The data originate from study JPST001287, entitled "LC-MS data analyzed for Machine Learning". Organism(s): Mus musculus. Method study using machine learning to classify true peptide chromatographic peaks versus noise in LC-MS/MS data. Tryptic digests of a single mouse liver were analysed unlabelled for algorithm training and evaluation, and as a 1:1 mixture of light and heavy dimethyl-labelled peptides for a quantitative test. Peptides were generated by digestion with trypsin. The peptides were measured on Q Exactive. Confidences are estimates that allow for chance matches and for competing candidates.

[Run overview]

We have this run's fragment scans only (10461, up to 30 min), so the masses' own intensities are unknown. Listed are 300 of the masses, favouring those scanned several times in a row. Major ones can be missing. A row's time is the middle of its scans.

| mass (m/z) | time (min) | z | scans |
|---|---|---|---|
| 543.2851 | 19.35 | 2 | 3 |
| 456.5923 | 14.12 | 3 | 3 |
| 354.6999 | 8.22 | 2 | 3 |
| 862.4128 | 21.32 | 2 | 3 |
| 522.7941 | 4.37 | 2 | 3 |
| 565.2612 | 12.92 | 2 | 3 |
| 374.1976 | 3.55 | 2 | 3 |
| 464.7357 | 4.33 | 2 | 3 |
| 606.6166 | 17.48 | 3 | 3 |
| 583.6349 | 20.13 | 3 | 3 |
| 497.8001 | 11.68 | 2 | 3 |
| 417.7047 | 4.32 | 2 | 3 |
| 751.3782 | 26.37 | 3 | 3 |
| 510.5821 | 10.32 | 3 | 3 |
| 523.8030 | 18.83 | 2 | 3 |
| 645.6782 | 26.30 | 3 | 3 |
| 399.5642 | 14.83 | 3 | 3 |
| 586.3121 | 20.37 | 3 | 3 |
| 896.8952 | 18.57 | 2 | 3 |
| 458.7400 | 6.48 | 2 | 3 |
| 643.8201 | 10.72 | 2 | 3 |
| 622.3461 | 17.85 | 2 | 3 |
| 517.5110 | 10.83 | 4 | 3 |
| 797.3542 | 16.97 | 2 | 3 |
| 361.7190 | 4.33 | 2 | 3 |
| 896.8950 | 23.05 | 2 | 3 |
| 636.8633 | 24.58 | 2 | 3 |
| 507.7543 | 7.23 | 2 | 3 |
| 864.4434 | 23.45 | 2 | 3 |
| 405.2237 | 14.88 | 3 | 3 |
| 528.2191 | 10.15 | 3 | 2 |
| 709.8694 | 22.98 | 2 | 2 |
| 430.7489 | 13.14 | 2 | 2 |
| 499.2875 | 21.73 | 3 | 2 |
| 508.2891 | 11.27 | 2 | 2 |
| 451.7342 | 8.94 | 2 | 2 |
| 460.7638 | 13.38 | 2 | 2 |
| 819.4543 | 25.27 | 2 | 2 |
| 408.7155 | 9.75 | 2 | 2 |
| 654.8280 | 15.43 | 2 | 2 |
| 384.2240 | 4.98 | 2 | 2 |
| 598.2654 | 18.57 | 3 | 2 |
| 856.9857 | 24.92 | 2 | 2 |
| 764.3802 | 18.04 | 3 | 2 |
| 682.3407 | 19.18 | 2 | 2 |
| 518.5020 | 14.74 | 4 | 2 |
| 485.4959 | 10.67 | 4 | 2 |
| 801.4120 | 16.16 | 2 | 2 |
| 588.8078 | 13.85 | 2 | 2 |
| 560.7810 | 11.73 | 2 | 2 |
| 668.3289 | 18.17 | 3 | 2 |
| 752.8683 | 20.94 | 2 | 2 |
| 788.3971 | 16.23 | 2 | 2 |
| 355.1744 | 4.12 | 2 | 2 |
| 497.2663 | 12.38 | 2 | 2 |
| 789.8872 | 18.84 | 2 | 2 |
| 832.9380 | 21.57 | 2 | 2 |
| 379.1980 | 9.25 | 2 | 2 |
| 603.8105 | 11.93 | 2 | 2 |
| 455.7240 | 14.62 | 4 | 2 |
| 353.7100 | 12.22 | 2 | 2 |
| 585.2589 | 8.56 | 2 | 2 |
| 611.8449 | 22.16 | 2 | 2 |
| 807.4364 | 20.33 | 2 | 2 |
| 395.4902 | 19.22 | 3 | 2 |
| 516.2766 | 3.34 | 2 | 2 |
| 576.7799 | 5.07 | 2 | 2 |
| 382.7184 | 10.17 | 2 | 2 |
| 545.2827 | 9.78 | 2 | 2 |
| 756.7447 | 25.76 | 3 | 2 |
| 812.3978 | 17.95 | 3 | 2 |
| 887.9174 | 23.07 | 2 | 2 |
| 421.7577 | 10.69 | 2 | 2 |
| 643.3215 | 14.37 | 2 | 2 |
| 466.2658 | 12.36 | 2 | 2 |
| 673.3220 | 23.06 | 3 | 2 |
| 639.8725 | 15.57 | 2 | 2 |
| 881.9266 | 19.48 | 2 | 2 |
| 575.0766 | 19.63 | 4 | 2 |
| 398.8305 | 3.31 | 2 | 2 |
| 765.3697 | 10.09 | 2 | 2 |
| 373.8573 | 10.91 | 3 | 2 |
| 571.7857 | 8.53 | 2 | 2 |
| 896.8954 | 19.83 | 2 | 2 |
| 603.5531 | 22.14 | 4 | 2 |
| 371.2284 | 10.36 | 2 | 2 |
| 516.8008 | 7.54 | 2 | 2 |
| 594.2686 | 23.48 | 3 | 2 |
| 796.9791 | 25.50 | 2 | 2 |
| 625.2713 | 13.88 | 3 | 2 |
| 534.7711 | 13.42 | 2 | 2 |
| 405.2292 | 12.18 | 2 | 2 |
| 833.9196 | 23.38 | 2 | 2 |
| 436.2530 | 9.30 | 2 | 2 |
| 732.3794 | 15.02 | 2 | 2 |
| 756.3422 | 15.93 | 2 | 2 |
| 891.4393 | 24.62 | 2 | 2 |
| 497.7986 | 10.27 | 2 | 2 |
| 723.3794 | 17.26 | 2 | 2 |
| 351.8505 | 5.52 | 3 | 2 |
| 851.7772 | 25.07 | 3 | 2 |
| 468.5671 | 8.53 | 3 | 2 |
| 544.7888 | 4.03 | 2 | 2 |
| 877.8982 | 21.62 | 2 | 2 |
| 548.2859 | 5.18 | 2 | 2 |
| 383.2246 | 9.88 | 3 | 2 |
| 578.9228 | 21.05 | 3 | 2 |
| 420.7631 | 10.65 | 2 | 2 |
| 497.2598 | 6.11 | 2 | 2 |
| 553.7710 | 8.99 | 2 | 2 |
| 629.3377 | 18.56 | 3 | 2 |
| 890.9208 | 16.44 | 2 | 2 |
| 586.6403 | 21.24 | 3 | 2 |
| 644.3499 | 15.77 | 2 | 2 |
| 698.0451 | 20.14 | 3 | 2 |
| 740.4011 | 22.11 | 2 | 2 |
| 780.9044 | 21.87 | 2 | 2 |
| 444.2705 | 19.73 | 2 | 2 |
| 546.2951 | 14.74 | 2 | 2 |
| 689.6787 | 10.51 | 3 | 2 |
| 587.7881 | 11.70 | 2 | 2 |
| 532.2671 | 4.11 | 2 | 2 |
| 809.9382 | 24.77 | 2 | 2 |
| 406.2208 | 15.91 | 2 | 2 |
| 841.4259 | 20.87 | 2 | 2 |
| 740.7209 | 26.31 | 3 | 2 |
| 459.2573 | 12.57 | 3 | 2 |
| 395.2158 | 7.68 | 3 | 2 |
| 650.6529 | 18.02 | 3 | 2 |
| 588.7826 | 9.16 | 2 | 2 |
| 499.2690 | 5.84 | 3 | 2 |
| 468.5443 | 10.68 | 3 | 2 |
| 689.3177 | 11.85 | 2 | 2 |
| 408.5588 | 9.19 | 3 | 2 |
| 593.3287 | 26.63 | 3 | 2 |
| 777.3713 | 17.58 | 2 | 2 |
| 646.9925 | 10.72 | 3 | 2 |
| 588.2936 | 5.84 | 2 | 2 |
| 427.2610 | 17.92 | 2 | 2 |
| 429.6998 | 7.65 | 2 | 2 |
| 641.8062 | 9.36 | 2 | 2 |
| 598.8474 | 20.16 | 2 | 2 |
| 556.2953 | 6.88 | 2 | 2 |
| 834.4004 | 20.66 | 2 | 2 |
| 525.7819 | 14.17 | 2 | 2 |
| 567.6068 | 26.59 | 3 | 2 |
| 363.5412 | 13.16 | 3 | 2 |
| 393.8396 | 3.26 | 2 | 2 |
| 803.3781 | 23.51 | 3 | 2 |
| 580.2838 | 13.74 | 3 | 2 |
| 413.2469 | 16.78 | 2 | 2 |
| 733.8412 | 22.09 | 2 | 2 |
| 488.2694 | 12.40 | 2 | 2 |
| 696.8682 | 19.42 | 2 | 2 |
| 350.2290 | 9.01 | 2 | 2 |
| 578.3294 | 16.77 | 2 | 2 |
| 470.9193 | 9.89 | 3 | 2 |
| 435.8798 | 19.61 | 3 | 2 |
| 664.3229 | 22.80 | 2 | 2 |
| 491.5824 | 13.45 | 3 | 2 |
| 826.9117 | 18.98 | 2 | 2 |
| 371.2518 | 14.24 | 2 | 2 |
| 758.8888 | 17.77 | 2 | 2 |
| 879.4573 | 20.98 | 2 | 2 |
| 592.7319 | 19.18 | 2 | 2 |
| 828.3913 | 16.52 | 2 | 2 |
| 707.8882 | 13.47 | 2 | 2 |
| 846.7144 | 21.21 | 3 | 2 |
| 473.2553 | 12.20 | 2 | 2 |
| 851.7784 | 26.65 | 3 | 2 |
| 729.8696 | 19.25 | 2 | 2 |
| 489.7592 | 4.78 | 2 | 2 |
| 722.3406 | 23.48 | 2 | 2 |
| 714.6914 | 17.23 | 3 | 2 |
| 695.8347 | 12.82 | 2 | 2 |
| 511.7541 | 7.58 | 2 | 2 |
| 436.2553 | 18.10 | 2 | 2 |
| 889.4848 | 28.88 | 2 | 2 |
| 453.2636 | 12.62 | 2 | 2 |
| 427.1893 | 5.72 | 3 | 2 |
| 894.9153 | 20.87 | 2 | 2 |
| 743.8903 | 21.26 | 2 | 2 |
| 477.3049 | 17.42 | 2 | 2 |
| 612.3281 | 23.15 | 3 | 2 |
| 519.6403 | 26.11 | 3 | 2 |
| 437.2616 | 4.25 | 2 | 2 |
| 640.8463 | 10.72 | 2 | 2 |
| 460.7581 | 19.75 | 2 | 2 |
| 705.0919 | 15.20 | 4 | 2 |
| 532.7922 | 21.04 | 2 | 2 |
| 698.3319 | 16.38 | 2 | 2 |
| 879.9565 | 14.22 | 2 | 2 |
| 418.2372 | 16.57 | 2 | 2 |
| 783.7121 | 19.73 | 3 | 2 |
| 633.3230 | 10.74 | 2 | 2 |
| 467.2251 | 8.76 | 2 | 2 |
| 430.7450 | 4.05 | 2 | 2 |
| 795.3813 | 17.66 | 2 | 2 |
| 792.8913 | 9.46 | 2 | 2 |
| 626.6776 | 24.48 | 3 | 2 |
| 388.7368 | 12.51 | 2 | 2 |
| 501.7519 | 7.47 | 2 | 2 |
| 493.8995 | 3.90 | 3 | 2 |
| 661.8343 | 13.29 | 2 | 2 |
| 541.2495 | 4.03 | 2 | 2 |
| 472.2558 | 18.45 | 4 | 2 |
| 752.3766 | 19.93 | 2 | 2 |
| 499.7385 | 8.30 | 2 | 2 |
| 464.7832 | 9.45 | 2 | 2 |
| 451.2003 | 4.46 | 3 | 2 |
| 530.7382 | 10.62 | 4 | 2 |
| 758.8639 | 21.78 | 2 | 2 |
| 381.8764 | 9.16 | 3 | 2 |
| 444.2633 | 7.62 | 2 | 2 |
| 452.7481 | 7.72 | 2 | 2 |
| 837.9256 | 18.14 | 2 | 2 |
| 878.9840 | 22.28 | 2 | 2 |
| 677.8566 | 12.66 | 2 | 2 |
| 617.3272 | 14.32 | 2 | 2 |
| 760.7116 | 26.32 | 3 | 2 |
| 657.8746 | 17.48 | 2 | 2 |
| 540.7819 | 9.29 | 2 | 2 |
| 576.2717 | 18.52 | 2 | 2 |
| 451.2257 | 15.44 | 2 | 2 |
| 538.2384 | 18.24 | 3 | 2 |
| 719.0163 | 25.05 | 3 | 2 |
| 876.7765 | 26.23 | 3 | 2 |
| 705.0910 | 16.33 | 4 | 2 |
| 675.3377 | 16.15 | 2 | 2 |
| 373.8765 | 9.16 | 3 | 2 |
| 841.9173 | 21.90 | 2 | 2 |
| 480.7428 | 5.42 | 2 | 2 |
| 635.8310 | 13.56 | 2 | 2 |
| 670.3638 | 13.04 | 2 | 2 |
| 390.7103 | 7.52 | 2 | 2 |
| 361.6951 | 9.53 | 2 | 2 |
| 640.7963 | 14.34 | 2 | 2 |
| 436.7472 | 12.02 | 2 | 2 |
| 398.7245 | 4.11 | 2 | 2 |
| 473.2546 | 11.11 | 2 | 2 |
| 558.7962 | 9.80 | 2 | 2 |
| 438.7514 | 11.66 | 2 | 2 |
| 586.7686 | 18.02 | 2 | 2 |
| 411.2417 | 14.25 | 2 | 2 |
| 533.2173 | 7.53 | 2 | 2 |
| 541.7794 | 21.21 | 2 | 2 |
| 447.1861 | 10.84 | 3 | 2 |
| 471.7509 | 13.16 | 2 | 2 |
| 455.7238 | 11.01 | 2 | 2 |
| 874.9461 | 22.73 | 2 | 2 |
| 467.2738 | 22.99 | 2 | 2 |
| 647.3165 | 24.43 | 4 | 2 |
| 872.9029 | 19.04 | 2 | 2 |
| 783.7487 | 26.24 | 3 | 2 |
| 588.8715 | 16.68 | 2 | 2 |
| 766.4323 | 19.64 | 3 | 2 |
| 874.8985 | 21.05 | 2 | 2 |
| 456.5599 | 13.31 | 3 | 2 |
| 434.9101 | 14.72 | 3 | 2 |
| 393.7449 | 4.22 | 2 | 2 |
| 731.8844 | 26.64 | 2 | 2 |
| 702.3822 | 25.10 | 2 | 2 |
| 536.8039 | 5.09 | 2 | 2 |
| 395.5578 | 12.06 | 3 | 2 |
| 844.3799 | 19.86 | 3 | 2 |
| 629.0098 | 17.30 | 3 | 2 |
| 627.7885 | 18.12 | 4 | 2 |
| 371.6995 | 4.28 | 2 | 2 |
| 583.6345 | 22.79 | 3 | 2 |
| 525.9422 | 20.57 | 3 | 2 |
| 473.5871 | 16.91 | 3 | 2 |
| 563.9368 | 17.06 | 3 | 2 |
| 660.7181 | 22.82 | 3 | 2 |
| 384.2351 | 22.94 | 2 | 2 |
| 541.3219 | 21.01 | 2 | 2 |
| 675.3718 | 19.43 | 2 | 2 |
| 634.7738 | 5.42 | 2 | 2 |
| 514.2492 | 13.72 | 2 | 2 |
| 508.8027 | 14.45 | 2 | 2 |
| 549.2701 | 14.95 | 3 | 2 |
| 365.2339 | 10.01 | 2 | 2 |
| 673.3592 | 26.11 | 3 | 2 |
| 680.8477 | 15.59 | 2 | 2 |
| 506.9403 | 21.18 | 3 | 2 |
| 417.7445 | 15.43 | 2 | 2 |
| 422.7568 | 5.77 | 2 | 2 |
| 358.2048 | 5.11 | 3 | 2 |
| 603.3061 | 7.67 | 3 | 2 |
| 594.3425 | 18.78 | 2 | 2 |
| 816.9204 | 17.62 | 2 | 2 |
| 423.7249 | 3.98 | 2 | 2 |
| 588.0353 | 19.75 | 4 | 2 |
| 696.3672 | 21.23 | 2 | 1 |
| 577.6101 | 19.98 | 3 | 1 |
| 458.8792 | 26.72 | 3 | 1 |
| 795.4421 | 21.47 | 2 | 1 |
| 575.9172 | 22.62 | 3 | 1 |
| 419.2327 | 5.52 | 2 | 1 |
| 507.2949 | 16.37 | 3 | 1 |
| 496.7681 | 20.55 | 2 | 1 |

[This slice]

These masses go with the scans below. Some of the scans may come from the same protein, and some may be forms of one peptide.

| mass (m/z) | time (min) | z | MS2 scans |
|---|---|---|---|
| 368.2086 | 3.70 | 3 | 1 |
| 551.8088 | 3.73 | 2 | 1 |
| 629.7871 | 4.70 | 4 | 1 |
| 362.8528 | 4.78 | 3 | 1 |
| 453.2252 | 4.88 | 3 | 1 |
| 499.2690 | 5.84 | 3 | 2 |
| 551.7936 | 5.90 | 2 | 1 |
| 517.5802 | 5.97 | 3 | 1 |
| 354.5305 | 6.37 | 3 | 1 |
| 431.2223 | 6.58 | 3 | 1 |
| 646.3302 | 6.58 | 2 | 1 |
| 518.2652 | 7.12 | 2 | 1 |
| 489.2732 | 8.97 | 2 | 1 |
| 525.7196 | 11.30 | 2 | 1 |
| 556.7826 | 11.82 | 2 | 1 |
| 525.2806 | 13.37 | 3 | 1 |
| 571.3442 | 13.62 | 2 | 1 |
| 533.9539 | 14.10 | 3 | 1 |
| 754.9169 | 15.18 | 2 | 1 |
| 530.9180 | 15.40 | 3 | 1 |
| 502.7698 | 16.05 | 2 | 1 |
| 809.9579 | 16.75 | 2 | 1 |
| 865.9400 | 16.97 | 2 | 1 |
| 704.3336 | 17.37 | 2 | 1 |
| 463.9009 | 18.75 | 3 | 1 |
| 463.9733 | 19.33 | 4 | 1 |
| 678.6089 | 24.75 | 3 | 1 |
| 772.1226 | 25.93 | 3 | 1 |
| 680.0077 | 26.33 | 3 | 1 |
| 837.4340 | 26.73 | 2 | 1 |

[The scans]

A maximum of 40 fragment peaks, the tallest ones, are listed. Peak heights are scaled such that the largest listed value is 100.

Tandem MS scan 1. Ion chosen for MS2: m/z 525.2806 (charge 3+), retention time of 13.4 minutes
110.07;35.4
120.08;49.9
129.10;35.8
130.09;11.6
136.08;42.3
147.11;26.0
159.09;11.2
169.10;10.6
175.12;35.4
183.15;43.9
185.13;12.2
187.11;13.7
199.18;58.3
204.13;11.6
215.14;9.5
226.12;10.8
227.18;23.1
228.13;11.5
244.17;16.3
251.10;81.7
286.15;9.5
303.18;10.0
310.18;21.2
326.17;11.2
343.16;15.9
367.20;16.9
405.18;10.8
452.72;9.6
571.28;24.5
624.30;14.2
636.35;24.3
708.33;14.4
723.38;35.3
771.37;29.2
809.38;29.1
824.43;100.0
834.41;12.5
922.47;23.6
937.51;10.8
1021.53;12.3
Hits: not identified

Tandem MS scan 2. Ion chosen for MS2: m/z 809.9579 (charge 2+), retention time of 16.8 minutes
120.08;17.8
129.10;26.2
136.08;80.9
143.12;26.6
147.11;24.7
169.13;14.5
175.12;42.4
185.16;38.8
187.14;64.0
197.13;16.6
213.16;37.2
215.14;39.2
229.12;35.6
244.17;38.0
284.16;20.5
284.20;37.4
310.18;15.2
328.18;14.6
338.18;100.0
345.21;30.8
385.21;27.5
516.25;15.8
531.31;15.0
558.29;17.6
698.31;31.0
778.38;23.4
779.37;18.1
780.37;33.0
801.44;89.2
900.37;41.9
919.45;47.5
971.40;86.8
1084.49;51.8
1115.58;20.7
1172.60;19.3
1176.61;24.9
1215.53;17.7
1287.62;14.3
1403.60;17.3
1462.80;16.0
Hits:
  RGGGSVVIVGSVAGFTR 60%
Ions assigned:
Imm-F: 120.08
y1: 175.12
p-NH3++: 801.44
y16: 1462.80

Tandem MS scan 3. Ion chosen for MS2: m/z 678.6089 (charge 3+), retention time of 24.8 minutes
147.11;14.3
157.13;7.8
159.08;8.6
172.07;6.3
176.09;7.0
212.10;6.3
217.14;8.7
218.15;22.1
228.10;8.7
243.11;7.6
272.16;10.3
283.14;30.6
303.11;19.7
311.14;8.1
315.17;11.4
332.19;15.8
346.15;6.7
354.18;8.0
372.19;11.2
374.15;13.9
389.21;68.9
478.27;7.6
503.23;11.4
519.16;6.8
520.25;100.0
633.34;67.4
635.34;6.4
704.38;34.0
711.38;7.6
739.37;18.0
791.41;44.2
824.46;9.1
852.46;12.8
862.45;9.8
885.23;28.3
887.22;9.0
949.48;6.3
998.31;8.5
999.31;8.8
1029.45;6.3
Hits:
  YFDSFGDLSSASAIMGNAK, carrying an iron(III) ion in place of three protons (+52.911 Da) at an undetermined site 90%
Ions assigned:
y1: 147.11
SA internal: 159.08
GN internal: 172.07
y2: 218.15
GNA internal: 243.11
SAI internal: 272.16
a2: 283.14
MGN internal: 303.11
b2: 311.14
y3-NH3: 315.17
y3: 332.19
y4-NH3: 372.19
MGNA internal: 374.15
y4: 389.21
y5-NH3: 503.23
y5: 520.25
y6: 633.34
y7: 704.38
y8: 791.41
y9: 862.45
b7: 885.23
y10: 949.48
b8: 998.31
b8 13C: 999.31

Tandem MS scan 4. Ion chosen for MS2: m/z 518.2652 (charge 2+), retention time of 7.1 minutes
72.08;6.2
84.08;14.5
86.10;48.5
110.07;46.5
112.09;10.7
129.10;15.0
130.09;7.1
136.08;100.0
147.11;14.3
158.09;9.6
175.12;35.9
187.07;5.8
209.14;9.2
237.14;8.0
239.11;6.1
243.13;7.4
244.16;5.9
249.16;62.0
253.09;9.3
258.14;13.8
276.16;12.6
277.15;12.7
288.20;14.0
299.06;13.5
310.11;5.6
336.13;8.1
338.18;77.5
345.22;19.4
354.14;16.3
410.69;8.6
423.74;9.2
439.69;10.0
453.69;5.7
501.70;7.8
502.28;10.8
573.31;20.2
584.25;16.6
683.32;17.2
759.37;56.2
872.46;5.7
Hits:
  YLGEAAAQGR 99%
Ions assigned:
Imm-L/I: 86.10
Imm-R-NH3: 112.09
Imm-Y: 136.08
y1-NH3: 158.09
y1: 175.12
GE internal: 187.07
a2: 249.16
b2: 277.15
y5: 502.28
y6: 573.31
y8: 759.37
y9: 872.46

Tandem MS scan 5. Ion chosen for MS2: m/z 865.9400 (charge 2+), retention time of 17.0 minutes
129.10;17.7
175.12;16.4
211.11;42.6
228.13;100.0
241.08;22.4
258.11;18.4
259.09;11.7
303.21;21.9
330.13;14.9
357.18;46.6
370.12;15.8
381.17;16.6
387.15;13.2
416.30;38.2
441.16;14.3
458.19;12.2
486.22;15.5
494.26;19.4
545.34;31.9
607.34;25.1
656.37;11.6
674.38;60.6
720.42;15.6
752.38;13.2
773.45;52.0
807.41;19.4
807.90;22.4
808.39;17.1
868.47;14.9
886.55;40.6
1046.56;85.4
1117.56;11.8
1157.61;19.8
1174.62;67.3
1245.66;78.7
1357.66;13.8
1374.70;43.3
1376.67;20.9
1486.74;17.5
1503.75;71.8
Hits:
  VQEEAQC[+57.0215]LVEELRK 99%
Ions assigned:
y1-H2O: 129.10
b2-NH3: 211.11
b2: 228.13
EE-H2O internal: 241.08
QE internal: 258.11
EE internal: 259.09
y2: 303.21
EEA internal: 330.13
b3: 357.18
QEE internal: 387.15
y3: 416.30
QEEA internal: 458.19
b4: 486.22
y4: 545.34
y5-H2O: 656.37
y5: 674.38
y12++: 752.38
y6: 773.45
y13-H2O++: 807.41
y13-NH3++: 807.90
y8: 1046.56
y9: 1174.62
y10: 1245.66
y11: 1374.70
y12: 1503.75

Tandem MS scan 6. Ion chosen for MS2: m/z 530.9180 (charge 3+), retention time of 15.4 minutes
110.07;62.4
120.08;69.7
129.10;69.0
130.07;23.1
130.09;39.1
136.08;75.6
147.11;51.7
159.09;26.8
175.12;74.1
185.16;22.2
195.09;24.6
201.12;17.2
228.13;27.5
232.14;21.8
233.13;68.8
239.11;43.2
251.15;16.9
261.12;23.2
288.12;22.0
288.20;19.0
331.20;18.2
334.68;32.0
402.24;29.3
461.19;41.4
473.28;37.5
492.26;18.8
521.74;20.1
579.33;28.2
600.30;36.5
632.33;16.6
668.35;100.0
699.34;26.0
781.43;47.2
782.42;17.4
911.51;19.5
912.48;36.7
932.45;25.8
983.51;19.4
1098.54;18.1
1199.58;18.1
Hits:
  MPYTDAMIHEVQR 99%
Ions assigned:
Imm-H: 110.07
Imm-Y: 136.08
y1: 175.12
VQ internal: 228.13
PY-CO internal: 233.13
IH internal: 251.15
PY internal: 261.12
TDA internal: 288.12
y5++: 334.68
y3: 402.24
y8++: 492.26
y10++: 600.30
y5: 668.35
y6: 781.43
y7: 912.48
y8: 983.51
y9: 1098.54
y10: 1199.58

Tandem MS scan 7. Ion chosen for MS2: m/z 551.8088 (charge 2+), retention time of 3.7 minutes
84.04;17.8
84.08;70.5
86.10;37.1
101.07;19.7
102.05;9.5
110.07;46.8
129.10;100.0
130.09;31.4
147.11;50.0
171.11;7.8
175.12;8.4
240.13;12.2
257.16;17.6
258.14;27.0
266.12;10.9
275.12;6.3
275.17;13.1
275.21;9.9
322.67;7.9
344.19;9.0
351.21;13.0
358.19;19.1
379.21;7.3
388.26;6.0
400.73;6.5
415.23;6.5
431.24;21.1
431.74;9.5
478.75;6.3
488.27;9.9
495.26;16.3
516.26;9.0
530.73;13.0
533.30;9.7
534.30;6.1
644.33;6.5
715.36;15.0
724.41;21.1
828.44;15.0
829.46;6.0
Hits:
  LGAHHQALQK 99%
Ions assigned:
Imm-Q-NH3: 84.04
Imm-K-NH3: 84.08
Imm-L/I: 86.10
Imm-Q: 101.07
Imm-H: 110.07
y1-H2O: 129.10
y1-NH3: 130.09
y1: 147.11
b2: 171.11
y2-H2O: 257.16
y2-NH3: 258.14
HQ internal: 266.12
HH internal: 275.12
y2: 275.17
b6++: 322.67
a4: 351.21
b7++: 358.19
b4: 379.21
y3: 388.26
y7++: 431.24
b9++: 478.75
a5: 488.27
y9++: 495.26
b5: 516.26
b6: 644.33
b7: 715.36
y6: 724.41
b8: 828.44

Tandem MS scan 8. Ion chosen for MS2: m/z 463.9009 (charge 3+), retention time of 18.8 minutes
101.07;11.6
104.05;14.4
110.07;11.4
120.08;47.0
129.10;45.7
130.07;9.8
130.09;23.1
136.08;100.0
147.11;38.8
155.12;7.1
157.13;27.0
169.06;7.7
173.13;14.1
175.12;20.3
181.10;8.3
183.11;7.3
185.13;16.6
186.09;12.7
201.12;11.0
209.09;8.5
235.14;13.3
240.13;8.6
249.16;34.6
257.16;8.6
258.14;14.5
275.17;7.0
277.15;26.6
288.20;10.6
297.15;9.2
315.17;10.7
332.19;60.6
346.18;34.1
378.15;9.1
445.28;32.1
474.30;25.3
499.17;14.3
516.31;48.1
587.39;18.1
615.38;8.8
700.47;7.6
Hits:
  LYC[+119.0041]IYVAIGQK 90%
Ions assigned:
Imm-Q: 101.07
y1-H2O: 129.10
y1-NH3: 130.09
Imm-Y: 136.08
y1: 147.11
AI-CO internal: 157.13
AI internal: 185.13
GQ internal: 186.09
a2: 249.16
y2-H2O: 257.16
y2-NH3: 258.14
y2: 275.17
b2: 277.15
y3-NH3: 315.17
y3: 332.19
y4: 445.28
b3: 499.17
y5: 516.31
y6: 615.38

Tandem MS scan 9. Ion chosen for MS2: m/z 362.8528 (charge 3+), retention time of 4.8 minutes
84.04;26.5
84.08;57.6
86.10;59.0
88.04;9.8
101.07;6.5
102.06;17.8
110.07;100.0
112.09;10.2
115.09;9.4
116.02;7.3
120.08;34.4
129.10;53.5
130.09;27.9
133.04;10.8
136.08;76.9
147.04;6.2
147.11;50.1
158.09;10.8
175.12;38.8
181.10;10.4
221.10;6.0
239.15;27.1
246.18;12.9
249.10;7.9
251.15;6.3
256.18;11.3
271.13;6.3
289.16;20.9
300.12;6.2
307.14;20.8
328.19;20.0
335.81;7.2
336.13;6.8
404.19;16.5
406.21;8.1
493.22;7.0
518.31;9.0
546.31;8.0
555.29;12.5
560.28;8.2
Hits:
  LREFHDGGR 98%
Ions assigned:
Imm-E-H2O: 84.04
Imm-L/I: 86.10
Imm-D: 88.04
Imm-E: 102.06
Imm-H: 110.07
Imm-R-NH3: 112.09
Imm-F: 120.08
y1-NH3: 158.09
y1: 175.12
y5++: 271.13
y3: 289.16
y4: 404.19
a4: 518.31
b4: 546.31

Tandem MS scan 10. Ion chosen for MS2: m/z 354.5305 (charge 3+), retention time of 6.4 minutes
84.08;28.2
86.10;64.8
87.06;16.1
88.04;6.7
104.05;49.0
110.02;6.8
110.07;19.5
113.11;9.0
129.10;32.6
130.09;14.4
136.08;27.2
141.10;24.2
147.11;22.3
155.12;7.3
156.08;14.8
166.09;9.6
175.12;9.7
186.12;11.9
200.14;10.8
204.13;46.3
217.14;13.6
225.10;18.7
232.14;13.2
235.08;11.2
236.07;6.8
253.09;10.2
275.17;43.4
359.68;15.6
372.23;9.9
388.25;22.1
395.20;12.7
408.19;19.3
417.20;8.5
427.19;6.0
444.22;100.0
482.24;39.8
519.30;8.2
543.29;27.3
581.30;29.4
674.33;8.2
Hits:
  RATDVMIAGK 99%
Ions assigned:
Imm-K-NH3: 84.08
Imm-L/I: 86.10
Imm-D: 88.04
Imm-M: 104.05
y1-H2O: 129.10
y1-NH3: 130.09
y1: 147.11
y2-H2O: 186.12
y2: 204.13
y3: 275.17
y4: 388.25
b4-NH3: 427.19
b4: 444.22
y5: 519.30
b5: 543.29
b6: 674.33

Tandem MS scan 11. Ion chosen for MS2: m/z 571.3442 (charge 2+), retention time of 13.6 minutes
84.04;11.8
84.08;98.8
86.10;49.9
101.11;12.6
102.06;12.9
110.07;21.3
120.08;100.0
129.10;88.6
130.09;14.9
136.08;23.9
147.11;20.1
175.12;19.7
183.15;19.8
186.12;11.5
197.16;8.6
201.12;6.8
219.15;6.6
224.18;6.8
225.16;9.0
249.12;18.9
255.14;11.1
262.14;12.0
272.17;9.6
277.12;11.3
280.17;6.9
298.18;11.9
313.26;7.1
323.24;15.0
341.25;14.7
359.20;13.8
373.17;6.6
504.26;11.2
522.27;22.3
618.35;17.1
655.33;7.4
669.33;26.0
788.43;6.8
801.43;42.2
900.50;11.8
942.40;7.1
Hits:
  KLVPSLLEDK 99%
Ions assigned:
Imm-E-H2O: 84.04
Imm-K-NH3: 84.08
Imm-L/I: 86.10
a1: 101.11
Imm-E: 102.06
y1-H2O: 129.10
y1-NH3: 130.09
y1: 147.11
b2-H2O: 224.18
b2-NH3: 225.16
y2: 262.14
PSL-H2O internal: 280.17
PSL internal: 298.18
a3: 313.26
b3-H2O: 323.24
b3: 341.25
y3-H2O: 373.17
y4: 504.26
PSLLED internal: 655.33
y7: 801.43
y8: 900.50
Probable co-eluting peptide: KPEEVDDEVFYSPR, charge 3, m/z 570.61; its peaks: y1 175.12, y2 272.17, y3 359.20, y4 522.27, y5 669.33, b8 942.40

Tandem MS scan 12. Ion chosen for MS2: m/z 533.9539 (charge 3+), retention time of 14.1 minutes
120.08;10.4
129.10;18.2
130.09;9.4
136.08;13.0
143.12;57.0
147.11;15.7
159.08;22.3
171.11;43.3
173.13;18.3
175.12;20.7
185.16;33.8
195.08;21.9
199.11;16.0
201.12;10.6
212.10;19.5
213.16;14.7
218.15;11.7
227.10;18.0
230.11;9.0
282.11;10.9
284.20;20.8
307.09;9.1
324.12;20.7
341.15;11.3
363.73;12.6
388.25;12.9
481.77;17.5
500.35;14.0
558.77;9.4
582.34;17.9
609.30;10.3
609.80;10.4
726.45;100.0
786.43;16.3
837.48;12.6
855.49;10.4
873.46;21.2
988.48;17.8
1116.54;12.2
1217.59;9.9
Hits:
  AVLVTGADSGFGHGLAK 99%
Ions assigned:
Imm-F: 120.08
y1-H2O: 129.10
y1-NH3: 130.09
a2: 143.12
y1: 147.11
TG internal: 159.08
b2: 171.11
VL-CO internal: 185.16
y2-NH3: 201.12
VL internal: 213.16
y2: 218.15
TGA internal: 230.11
b3: 284.20
y4: 388.25
y12++: 558.77
y6: 582.34
y13++: 609.30
y13++ 13C: 609.80
y8: 786.43
y9: 873.46
y10: 988.48
y12: 1116.54
y13: 1217.59
Probable co-eluting peptide: NPEPELLVR, charge 2, m/z 533.80; its peaks: y1 175.12, b2 212.10, b3 341.15, y4 500.35, y6 726.45, y7 855.49

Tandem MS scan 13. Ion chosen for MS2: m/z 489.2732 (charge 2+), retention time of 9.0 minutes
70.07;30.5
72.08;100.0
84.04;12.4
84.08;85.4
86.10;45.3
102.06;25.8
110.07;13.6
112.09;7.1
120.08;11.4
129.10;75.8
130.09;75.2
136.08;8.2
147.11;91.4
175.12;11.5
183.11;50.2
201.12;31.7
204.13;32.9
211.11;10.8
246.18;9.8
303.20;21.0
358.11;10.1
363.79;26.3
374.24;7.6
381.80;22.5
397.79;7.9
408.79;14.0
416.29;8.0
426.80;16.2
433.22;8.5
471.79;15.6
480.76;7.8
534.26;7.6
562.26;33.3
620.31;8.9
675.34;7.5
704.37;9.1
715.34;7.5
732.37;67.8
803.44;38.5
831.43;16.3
Hits:
  RFEELGVK 99%
Ions assigned:
Imm-V: 72.08
Imm-E-H2O: 84.04
Imm-K-NH3: 84.08
Imm-L/I: 86.10
Imm-E: 102.06
Imm-R-NH3: 112.09
Imm-F: 120.08
y1-H2O: 129.10
y1-NH3: 130.09
y1: 147.11
y2: 246.18
y3: 303.20
y4: 416.29
b3: 433.22
p-NH3++: 480.76
a4: 534.26
b4: 562.26
b5: 675.34
a6: 704.37
b6-NH3: 715.34
b6: 732.37
a7: 803.44
b7: 831.43

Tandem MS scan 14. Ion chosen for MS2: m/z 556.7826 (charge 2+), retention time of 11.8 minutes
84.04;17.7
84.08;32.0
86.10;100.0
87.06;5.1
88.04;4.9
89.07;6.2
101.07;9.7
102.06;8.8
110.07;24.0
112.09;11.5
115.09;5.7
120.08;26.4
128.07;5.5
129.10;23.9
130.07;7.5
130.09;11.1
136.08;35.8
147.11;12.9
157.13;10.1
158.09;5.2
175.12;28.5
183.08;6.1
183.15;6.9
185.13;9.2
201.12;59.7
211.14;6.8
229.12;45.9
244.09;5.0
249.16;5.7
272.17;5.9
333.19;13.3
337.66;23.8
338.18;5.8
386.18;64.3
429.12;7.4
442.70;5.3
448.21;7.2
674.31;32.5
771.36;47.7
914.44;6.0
Hits:
  DLLPPEDASR 99%
Ions assigned:
Imm-E-H2O: 84.04
Imm-L/I: 86.10
a1: 88.04
Imm-E: 102.06
Imm-R-NH3: 112.09
y1-NH3: 158.09
y1: 175.12
LP-CO internal: 183.15
a2: 201.12
LP internal: 211.14
b2: 229.12
y3: 333.19
y6++: 337.66
y7++: 386.18
y4: 448.21
y6: 674.31
y7: 771.36

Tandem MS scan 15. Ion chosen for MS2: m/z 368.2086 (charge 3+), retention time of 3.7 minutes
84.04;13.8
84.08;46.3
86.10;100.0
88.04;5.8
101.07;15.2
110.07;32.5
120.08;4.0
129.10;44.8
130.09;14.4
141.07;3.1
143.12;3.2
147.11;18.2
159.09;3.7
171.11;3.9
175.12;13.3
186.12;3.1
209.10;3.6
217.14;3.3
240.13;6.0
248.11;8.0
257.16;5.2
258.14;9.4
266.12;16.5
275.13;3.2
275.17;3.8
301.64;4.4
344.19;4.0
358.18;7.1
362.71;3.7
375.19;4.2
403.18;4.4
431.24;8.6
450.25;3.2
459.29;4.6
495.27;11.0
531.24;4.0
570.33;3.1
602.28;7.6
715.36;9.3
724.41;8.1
The same neutral mass as scan 7, in a different charge state and at about the same time. Recurring here: that scan's b2, b7, b7++, y1, y2, y6, y7++ and y9++.
Hits:
  LGAHHQALQK 99%
Ions assigned:
Imm-Q-NH3: 84.04
Imm-K-NH3: 84.08
Imm-L/I: 86.10
Imm-Q: 101.07
Imm-H: 110.07
y1-H2O: 129.10
y1-NH3: 130.09
a2: 143.12
y1: 147.11
b2: 171.11
AH internal: 209.10
y2-H2O: 257.16
y2-NH3: 258.14
HQ internal: 266.12
HH internal: 275.13
y2: 275.17
b7++: 358.18
y6++: 362.71
HHQ internal: 403.18
y7++: 431.24
HQAL internal: 450.25
y4: 459.29
y9++: 495.27
y5-NH3: 570.33
b7: 715.36
y6: 724.41

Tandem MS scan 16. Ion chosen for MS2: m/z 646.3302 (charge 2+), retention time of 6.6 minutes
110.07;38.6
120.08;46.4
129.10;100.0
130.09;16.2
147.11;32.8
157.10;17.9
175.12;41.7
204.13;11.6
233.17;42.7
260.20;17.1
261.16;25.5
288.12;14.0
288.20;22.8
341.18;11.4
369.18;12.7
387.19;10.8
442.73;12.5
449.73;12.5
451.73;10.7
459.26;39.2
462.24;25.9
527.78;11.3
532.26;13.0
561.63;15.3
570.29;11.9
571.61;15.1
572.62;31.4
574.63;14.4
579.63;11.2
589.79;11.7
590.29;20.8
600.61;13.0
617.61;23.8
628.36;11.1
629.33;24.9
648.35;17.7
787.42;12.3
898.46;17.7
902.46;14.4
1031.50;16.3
Hits:
  IFEDAKEPTGGK 99%
Ions assigned:
Imm-F: 120.08
y1-H2O: 129.10
y1-NH3: 130.09
y1: 147.11
y2: 204.13
a2: 233.17
b2: 261.16
y9++: 451.73
y5: 459.26
y6-H2O: 570.29
y11++: 589.79
y8: 787.42
y9: 902.46
b9: 1031.50

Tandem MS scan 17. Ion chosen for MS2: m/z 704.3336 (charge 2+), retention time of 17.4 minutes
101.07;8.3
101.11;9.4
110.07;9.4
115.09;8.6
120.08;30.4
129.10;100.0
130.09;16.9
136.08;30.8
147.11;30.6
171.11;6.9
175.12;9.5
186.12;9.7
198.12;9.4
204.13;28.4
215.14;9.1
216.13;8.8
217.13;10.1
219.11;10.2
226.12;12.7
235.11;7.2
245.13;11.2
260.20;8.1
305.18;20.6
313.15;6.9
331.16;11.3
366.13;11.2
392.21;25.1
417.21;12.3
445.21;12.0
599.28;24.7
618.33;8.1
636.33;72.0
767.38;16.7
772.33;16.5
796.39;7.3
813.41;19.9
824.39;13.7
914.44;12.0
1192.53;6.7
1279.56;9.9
Hits:
  KSDYFMPFSTGK 99%
Ions assigned:
a1: 101.11
Imm-F: 120.08
y1-H2O: 129.10
y1-NH3: 130.09
Imm-Y: 136.08
y1: 147.11
y2-H2O: 186.12
b2-H2O: 198.12
y2: 204.13
b2: 216.13
PF-CO internal: 217.13
FS internal: 235.11
PF internal: 245.13
y3: 305.18
b3-H2O: 313.15
b3: 331.16
SDY internal: 366.13
y4: 392.21
y6-H2O: 618.33
y6: 636.33
y7: 767.38
b6: 772.33
y8: 914.44
y10: 1192.53
y11: 1279.56

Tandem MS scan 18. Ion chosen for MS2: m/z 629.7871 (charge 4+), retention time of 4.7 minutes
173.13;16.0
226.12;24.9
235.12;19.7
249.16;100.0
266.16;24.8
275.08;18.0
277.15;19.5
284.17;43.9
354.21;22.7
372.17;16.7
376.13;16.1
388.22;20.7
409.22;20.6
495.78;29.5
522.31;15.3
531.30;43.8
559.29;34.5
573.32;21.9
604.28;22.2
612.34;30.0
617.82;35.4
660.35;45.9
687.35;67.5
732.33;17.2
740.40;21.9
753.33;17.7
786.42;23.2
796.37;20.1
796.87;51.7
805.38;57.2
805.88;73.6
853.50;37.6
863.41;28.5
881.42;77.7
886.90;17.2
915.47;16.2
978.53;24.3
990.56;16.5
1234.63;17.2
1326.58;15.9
Hits:
  GTPHSHQPQHSDHDASHSGMLPR 60%
Ions assigned:
y5: 573.32
y11++: 604.28
y6: 660.35

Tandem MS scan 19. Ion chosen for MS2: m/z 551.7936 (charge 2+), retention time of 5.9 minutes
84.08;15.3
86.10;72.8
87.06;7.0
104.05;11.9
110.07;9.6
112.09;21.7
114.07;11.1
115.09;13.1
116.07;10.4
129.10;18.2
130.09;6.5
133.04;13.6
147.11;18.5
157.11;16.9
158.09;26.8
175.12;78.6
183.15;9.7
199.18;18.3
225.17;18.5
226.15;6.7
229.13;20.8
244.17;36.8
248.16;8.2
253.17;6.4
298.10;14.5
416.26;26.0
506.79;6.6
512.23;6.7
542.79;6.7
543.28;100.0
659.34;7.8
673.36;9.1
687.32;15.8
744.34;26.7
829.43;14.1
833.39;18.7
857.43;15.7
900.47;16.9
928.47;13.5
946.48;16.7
Hits:
  RIC[+57.0215]AGEGLAR 99%
Ions assigned:
Imm-L/I: 86.10
Imm-R-NH3: 112.09
Imm-C(cam): 133.04
y1-H2O: 157.11
y1-NH3: 158.09
y1: 175.12
y2-NH3: 229.13
b2-NH3: 253.17
y4: 416.26
p-H2O++: 542.79
p-NH3++: 543.28
y7: 673.36
b6: 687.32
b7: 744.34
a8: 829.43
y8: 833.39
b8: 857.43
a9: 900.47
b9: 928.47
y9: 946.48

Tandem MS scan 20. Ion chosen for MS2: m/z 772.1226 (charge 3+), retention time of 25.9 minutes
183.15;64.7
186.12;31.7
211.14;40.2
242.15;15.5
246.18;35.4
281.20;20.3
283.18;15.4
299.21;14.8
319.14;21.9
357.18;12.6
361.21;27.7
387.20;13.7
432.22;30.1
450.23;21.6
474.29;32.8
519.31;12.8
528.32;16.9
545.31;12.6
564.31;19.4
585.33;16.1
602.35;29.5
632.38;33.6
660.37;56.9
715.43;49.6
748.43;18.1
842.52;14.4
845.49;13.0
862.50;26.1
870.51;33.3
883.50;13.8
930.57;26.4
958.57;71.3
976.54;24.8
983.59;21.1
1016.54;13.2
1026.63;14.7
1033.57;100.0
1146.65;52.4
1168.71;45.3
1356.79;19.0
Hits:
  GKLPPGPTPLPIIGNFLQIDVK 99%
Ions assigned:
LP-CO internal: 183.15
b2: 186.12
LP internal: 211.14
LQ internal: 242.15
y2: 246.18
b3-H2O: 281.20
b3: 299.21
GNF internal: 319.14
QID internal: 357.18
y3: 361.21
IGNF internal: 432.22
PPGPT internal: 450.23
y4: 474.29
b11-H2O++: 519.31
b11++: 528.32
y5-NH3: 585.33
y5: 602.35
y6: 715.43
b8: 748.43
b9: 845.49
y7: 862.50
a10: 930.57
b10: 958.57
y8: 976.54
y9-NH3: 1016.54
y9: 1033.57
y10: 1146.65
b12: 1168.71
y12: 1356.79

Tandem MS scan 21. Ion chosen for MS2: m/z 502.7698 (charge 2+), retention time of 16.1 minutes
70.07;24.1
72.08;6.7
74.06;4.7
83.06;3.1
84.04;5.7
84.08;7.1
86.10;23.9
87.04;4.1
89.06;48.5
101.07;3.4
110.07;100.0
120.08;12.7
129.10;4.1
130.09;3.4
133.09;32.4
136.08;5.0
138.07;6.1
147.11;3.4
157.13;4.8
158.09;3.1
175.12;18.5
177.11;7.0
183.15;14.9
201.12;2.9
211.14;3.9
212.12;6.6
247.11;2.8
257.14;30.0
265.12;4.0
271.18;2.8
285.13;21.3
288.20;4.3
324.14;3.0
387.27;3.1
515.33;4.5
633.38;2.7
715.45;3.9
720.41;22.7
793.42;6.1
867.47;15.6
Hits:
  HFSLMTLR 99%
Ions assigned:
Imm-T: 74.06
Imm-L/I: 86.10
Imm-H: 110.07
Imm-F: 120.08
y1-NH3: 158.09
y1: 175.12
SL internal: 201.12
a2: 257.14
y2-NH3: 271.18
b2: 285.13
y2: 288.20
y5: 633.38
y6: 720.41
y7: 867.47

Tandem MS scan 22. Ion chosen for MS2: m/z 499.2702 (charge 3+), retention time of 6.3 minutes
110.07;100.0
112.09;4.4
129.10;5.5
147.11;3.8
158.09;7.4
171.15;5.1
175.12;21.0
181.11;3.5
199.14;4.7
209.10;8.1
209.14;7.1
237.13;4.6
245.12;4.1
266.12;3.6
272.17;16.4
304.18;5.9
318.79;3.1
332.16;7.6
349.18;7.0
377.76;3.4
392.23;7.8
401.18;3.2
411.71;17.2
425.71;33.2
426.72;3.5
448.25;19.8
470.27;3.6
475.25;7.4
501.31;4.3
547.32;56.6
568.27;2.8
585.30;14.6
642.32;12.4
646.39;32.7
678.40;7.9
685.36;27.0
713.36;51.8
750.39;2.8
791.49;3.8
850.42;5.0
Hits:
  RLAEDGAHVVVSSR 99%
Ions assigned:
Imm-H: 110.07
Imm-R-NH3: 112.09
y1-NH3: 158.09
VV-CO internal: 171.15
y1: 175.12
AH-CO internal: 181.11
VV internal: 199.14
AH internal: 209.10
HV-CO internal: 209.14
HV internal: 237.13
y2-NH3: 245.12
GAH internal: 266.12
y3-NH3: 332.16
y3: 349.18
y7++: 392.23
b8++: 425.71
y4: 448.25
b4: 470.27
b9++: 475.25
y5: 547.32
b5-NH3: 568.27
b5: 585.30
b6: 642.32
y6: 646.39
a7: 685.36
b7: 713.36
b8: 850.42

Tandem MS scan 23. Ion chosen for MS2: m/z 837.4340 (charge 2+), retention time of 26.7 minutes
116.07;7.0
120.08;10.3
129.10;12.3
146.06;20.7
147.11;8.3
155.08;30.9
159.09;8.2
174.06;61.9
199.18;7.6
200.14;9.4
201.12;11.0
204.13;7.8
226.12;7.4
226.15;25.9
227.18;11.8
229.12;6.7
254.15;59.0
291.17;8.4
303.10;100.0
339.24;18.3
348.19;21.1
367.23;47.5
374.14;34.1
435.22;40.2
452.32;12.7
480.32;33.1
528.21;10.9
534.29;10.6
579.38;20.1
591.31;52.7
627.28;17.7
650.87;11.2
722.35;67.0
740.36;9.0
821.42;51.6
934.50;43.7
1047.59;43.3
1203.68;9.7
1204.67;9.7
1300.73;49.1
Hits:
  [+42.0106]-MEAPGVLLVMGVSGSGK 99%
Ions assigned:
y1-H2O: 129.10
a1: 146.06
y1: 147.11
PG internal: 155.08
b1: 174.06
LL-CO internal: 199.18
y2: 204.13
APG internal: 226.12
LL internal: 227.18
PGV internal: 254.15
y3: 291.17
b2: 303.10
y4: 348.19
PGVL internal: 367.23
b3: 374.14
y5: 435.22
PGVLL internal: 480.32
b5: 528.21
y6: 534.29
PGVLLV internal: 579.38
y7: 591.31
b6: 627.28
y14++: 650.87
y8: 722.35
b7: 740.36
y9: 821.42
y10: 934.50
y11: 1047.59
y13: 1203.68
y14: 1300.73

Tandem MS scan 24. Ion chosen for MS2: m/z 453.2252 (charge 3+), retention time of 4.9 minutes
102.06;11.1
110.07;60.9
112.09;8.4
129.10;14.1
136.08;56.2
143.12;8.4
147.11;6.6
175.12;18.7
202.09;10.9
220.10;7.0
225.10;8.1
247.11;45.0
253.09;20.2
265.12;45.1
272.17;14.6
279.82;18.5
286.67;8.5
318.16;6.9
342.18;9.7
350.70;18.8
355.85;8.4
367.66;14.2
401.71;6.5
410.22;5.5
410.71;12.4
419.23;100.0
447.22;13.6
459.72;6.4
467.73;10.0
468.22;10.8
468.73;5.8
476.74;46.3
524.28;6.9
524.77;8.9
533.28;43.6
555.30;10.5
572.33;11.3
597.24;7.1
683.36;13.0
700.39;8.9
Hits:
  EYLDHQSGRPR 99%
Ions assigned:
a1: 102.06
Imm-H: 110.07
Imm-R-NH3: 112.09
Imm-Y: 136.08
y1: 175.12
DH-CO internal: 225.10
DH internal: 253.09
a2: 265.12
y2: 272.17
y5++: 286.67
y8+++: 318.16
y6-NH3++: 342.18
y6++: 350.70
y9+++: 355.85
y7-H2O++: 410.22
y7-NH3++: 410.71
y7++: 419.23
p-H2O+++: 447.22
y8-H2O++: 467.73
y8-NH3++: 468.22
y8++: 476.74
y9-H2O++: 524.28
y9-NH3++: 524.77
y9++: 533.28
y5-NH3: 555.30
y5: 572.33
y6-NH3: 683.36
y6: 700.39

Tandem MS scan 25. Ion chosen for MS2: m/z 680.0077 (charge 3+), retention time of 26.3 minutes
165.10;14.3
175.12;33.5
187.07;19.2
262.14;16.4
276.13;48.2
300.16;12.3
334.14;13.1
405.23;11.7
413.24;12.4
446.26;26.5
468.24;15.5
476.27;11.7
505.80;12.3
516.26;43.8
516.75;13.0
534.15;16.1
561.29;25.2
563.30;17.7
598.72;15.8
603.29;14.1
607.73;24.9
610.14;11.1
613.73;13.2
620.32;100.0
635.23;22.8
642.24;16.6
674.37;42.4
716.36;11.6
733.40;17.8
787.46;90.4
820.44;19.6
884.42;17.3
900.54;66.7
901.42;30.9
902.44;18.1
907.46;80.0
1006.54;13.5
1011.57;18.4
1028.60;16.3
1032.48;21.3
Hits:
  PLEQTFANMVSSLGSGMIR 99%
Ions assigned:
y1: 175.12
b4: 468.24
y4: 476.27
y5: 563.30
y6-NH3: 603.29
y6: 620.32
b6: 716.36
y7: 733.40
y8: 820.44
b8-NH3: 884.42
y9: 907.46
y10: 1006.54
b9: 1032.48

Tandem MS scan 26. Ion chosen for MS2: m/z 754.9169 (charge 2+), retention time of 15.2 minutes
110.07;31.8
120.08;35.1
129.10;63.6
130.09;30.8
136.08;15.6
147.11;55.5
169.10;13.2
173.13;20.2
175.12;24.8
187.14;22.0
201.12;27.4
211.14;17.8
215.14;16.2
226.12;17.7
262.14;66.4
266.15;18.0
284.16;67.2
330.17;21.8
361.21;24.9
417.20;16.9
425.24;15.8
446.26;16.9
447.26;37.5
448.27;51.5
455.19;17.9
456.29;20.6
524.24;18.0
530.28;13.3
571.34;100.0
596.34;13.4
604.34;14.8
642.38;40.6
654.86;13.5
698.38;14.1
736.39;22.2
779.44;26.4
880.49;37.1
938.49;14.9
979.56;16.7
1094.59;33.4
Hits:
  LSTLDVTHAPLVDK 99%
Ions assigned:
Imm-H: 110.07
y1-H2O: 129.10
y1-NH3: 130.09
y1: 147.11
AP internal: 169.10
a2: 173.13
TL-CO internal: 187.14
b2: 201.12
PL internal: 211.14
TL internal: 215.14
y2: 262.14
b3-H2O: 284.16
TLD internal: 330.17
y3: 361.21
STLD internal: 417.20
b5: 530.28
y5: 571.34
y11++: 604.34
y6: 642.38
y12++: 654.86
y13++: 698.38
y7: 779.44
y8: 880.49
b9: 938.49
y9: 979.56
y10: 1094.59

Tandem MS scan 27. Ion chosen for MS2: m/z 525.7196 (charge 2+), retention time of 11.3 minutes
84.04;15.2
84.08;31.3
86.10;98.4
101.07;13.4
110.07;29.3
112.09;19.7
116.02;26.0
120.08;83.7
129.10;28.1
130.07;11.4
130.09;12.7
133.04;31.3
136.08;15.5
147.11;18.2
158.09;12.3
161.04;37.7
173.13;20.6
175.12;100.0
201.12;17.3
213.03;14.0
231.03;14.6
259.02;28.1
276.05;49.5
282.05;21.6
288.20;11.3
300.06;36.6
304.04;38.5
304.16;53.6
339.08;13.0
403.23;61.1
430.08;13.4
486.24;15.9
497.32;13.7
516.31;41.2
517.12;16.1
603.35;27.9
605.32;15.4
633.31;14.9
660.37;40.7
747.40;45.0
Hits: no peptide assigned

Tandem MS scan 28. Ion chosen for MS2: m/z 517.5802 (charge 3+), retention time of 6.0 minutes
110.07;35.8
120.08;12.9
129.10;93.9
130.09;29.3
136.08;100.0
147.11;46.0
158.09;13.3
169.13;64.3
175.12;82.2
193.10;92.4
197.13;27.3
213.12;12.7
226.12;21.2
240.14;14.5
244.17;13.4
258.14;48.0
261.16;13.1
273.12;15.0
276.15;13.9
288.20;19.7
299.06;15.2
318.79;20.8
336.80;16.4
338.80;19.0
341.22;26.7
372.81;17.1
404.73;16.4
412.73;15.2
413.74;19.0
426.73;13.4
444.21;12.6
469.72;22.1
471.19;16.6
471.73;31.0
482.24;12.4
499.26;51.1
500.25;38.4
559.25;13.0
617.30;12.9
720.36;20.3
Hits:
  GYPVYNHTEQTNK 90%
Ions assigned:
Imm-H: 110.07
y1-H2O: 129.10
y1-NH3: 130.09
Imm-Y: 136.08
y1: 147.11
a2: 193.10
y2: 261.16
y9-NH3++: 559.25
y10++: 617.30
y6: 720.36

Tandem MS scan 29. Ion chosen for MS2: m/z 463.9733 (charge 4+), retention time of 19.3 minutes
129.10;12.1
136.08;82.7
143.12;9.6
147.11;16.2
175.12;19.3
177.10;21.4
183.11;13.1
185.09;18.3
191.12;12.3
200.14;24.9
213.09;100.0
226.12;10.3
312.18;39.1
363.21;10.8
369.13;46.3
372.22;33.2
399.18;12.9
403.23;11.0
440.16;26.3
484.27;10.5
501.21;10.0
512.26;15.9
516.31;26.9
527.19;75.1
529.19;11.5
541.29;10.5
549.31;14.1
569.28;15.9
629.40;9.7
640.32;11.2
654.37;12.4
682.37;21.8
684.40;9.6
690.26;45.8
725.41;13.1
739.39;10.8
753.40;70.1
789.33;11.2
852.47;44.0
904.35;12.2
Hits:
  GFGHIGIAVPDVYSAC[+119.0041]K 90%
Ions assigned:
y1-H2O: 129.10
Imm-Y: 136.08
y1: 147.11
a2: 177.10
PD-CO internal: 185.09
PD internal: 213.09
y2: 369.13
b4: 399.18
y3: 440.16
a5: 484.27
y8++: 501.21
b5: 512.26
y4: 527.19
b6: 569.28
a7: 654.37
b7: 682.37
y5: 690.26
a8: 725.41
b8: 753.40
y6: 789.33
b9: 852.47
y7: 904.35

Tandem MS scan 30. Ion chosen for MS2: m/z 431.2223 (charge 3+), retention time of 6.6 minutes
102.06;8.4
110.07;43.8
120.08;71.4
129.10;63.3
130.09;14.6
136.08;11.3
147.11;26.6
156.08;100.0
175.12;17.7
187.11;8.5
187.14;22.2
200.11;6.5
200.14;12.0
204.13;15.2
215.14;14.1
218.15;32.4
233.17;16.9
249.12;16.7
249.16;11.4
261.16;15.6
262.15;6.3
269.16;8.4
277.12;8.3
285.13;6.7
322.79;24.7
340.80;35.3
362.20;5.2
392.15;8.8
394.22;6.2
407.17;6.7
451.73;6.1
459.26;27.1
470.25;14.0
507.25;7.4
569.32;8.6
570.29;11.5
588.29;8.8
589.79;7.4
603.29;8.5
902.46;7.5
Same neutral mass as scan 16, at another charge and at about the same time. The peaks in common include scan 16's b2, y1, y2, y5, y9, y9++ and y11++.
Hits:
  IFEDAKEPTGGK 99%
Ions assigned:
Imm-E: 102.06
Imm-F: 120.08
y1-H2O: 129.10
y1-NH3: 130.09
y1: 147.11
y2-NH3: 187.11
y2: 204.13
a2: 233.17
b2: 261.16
y4: 362.20
FED internal: 392.15
y8++: 394.22
y9++: 451.73
y5: 459.26
b9-H2O++: 507.25
y6-H2O: 570.29
y6: 588.29
y11++: 589.79
y9: 902.46

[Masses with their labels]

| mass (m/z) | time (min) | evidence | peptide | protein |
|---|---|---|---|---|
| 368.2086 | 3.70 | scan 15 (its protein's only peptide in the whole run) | LGAHHQALQK | Ca5a (rests on one peptide) |
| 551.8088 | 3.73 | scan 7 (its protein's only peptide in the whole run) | LGAHHQALQK | Ca5a (rests on one peptide) |
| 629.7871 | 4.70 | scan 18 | GTPHSHQPQHSDHDASHSGMLPR (uncertain) | Gls2, if the peptide is right |
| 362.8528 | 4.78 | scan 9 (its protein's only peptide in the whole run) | LREFHDGGR | Adtrp (rests on one peptide) |
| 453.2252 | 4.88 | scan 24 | EYLDHQSGRPR | Gm4952 |
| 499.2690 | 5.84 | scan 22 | RLAEDGAHVVVSSR | Dhrs4 |
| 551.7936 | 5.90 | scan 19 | RIC[+57.0215]AGEGLAR | Cyp2c29 (or a close relative) |
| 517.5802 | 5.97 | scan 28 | GYPVYNHTEQTNK | Gm4952 |
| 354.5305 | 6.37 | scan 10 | RATDVMIAGK | Ahcy |
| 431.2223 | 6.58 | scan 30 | IFEDAKEPTGGK | Gls2 |
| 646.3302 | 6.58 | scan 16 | IFEDAKEPTGGK | Gls2 |
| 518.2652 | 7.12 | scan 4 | YLGEAAAQGR | Gls2 |
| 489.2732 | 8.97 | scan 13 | RFEELGVK | Glo1 |
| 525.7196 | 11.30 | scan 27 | unknown | - |
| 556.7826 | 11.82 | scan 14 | DLLPPEDASR | Dpys |
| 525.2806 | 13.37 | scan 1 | unknown | - |
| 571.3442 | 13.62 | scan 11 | KLVPSLLEDK | Gm4952 |
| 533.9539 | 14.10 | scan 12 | AVLVTGADSGFGHGLAK | Hsd17b2 |
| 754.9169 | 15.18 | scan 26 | LSTLDVTHAPLVDK | Gm4952 |
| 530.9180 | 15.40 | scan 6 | MPYTDAMIHEVQR | Cyp2c29 (or a close relative) |
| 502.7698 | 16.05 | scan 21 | HFSLMTLR | Cyp2c54 |
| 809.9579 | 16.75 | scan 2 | RGGGSVVIVGSVAGFTR (uncertain) | Dhrs4, if the peptide is right |
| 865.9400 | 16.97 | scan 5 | VQEEAQC[+57.0215]LVEELRK | Cyp2c29 (or a close relative) |
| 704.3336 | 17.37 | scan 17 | KSDYFMPFSTGK | Cyp2c29 (or a close relative) |
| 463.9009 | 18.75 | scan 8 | LYC[+119.0041]IYVAIGQK | Atp5f1a |
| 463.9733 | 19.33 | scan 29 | GFGHIGIAVPDVYSAC[+119.0041]K | Glo1 |
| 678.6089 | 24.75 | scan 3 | YFDSFGDLSSASAIMGNAK with an iron(III) ion in place of three protons (+52.911 Da) (unlocalised) | Hbb-b1 (or a close relative) |
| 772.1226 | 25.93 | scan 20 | GKLPPGPTPLPIIGNFLQIDVK | Cyp2c29 |
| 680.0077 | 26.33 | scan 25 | PLEQTFANMVSSLGSGMIR | Sacm1l |
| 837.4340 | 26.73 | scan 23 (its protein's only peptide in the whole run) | [+42.0106]-MEAPGVLLVMGVSGSGK | Idnk (rests on one peptide) |

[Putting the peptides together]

- Scans 4, 16 and 30: 2 peptides of Glutaminase liver isoform, mitochondrial (Gls2, Q571F8). These scans cover residues 39-48 and 167-178 of its 602 residues. Scan 18 may belong here too.
- Scans 5, 6, 17, 19 and 20: 5 peptides of Cytochrome P450 2C29 (Cyp2c29, Q64458). These scans cover residues 27-48, 145-158, 345-357 and 421-442 of its 490 residues. 4 of the peptides could also come from a close relative.
- Scans 11, 24, 26 and 28: 4 peptides of Glycine N-acyltransferase-like protein (Gm4952, Q5FW57). These scans cover residues 141-161, 170-183 and 258-270 of its 296 residues.
- Scans 13 and 29: 2 peptides of Lactoylglutathione lyase (Glo1, Q9CPU0). These scans cover residues 124-148 of its 184 residues.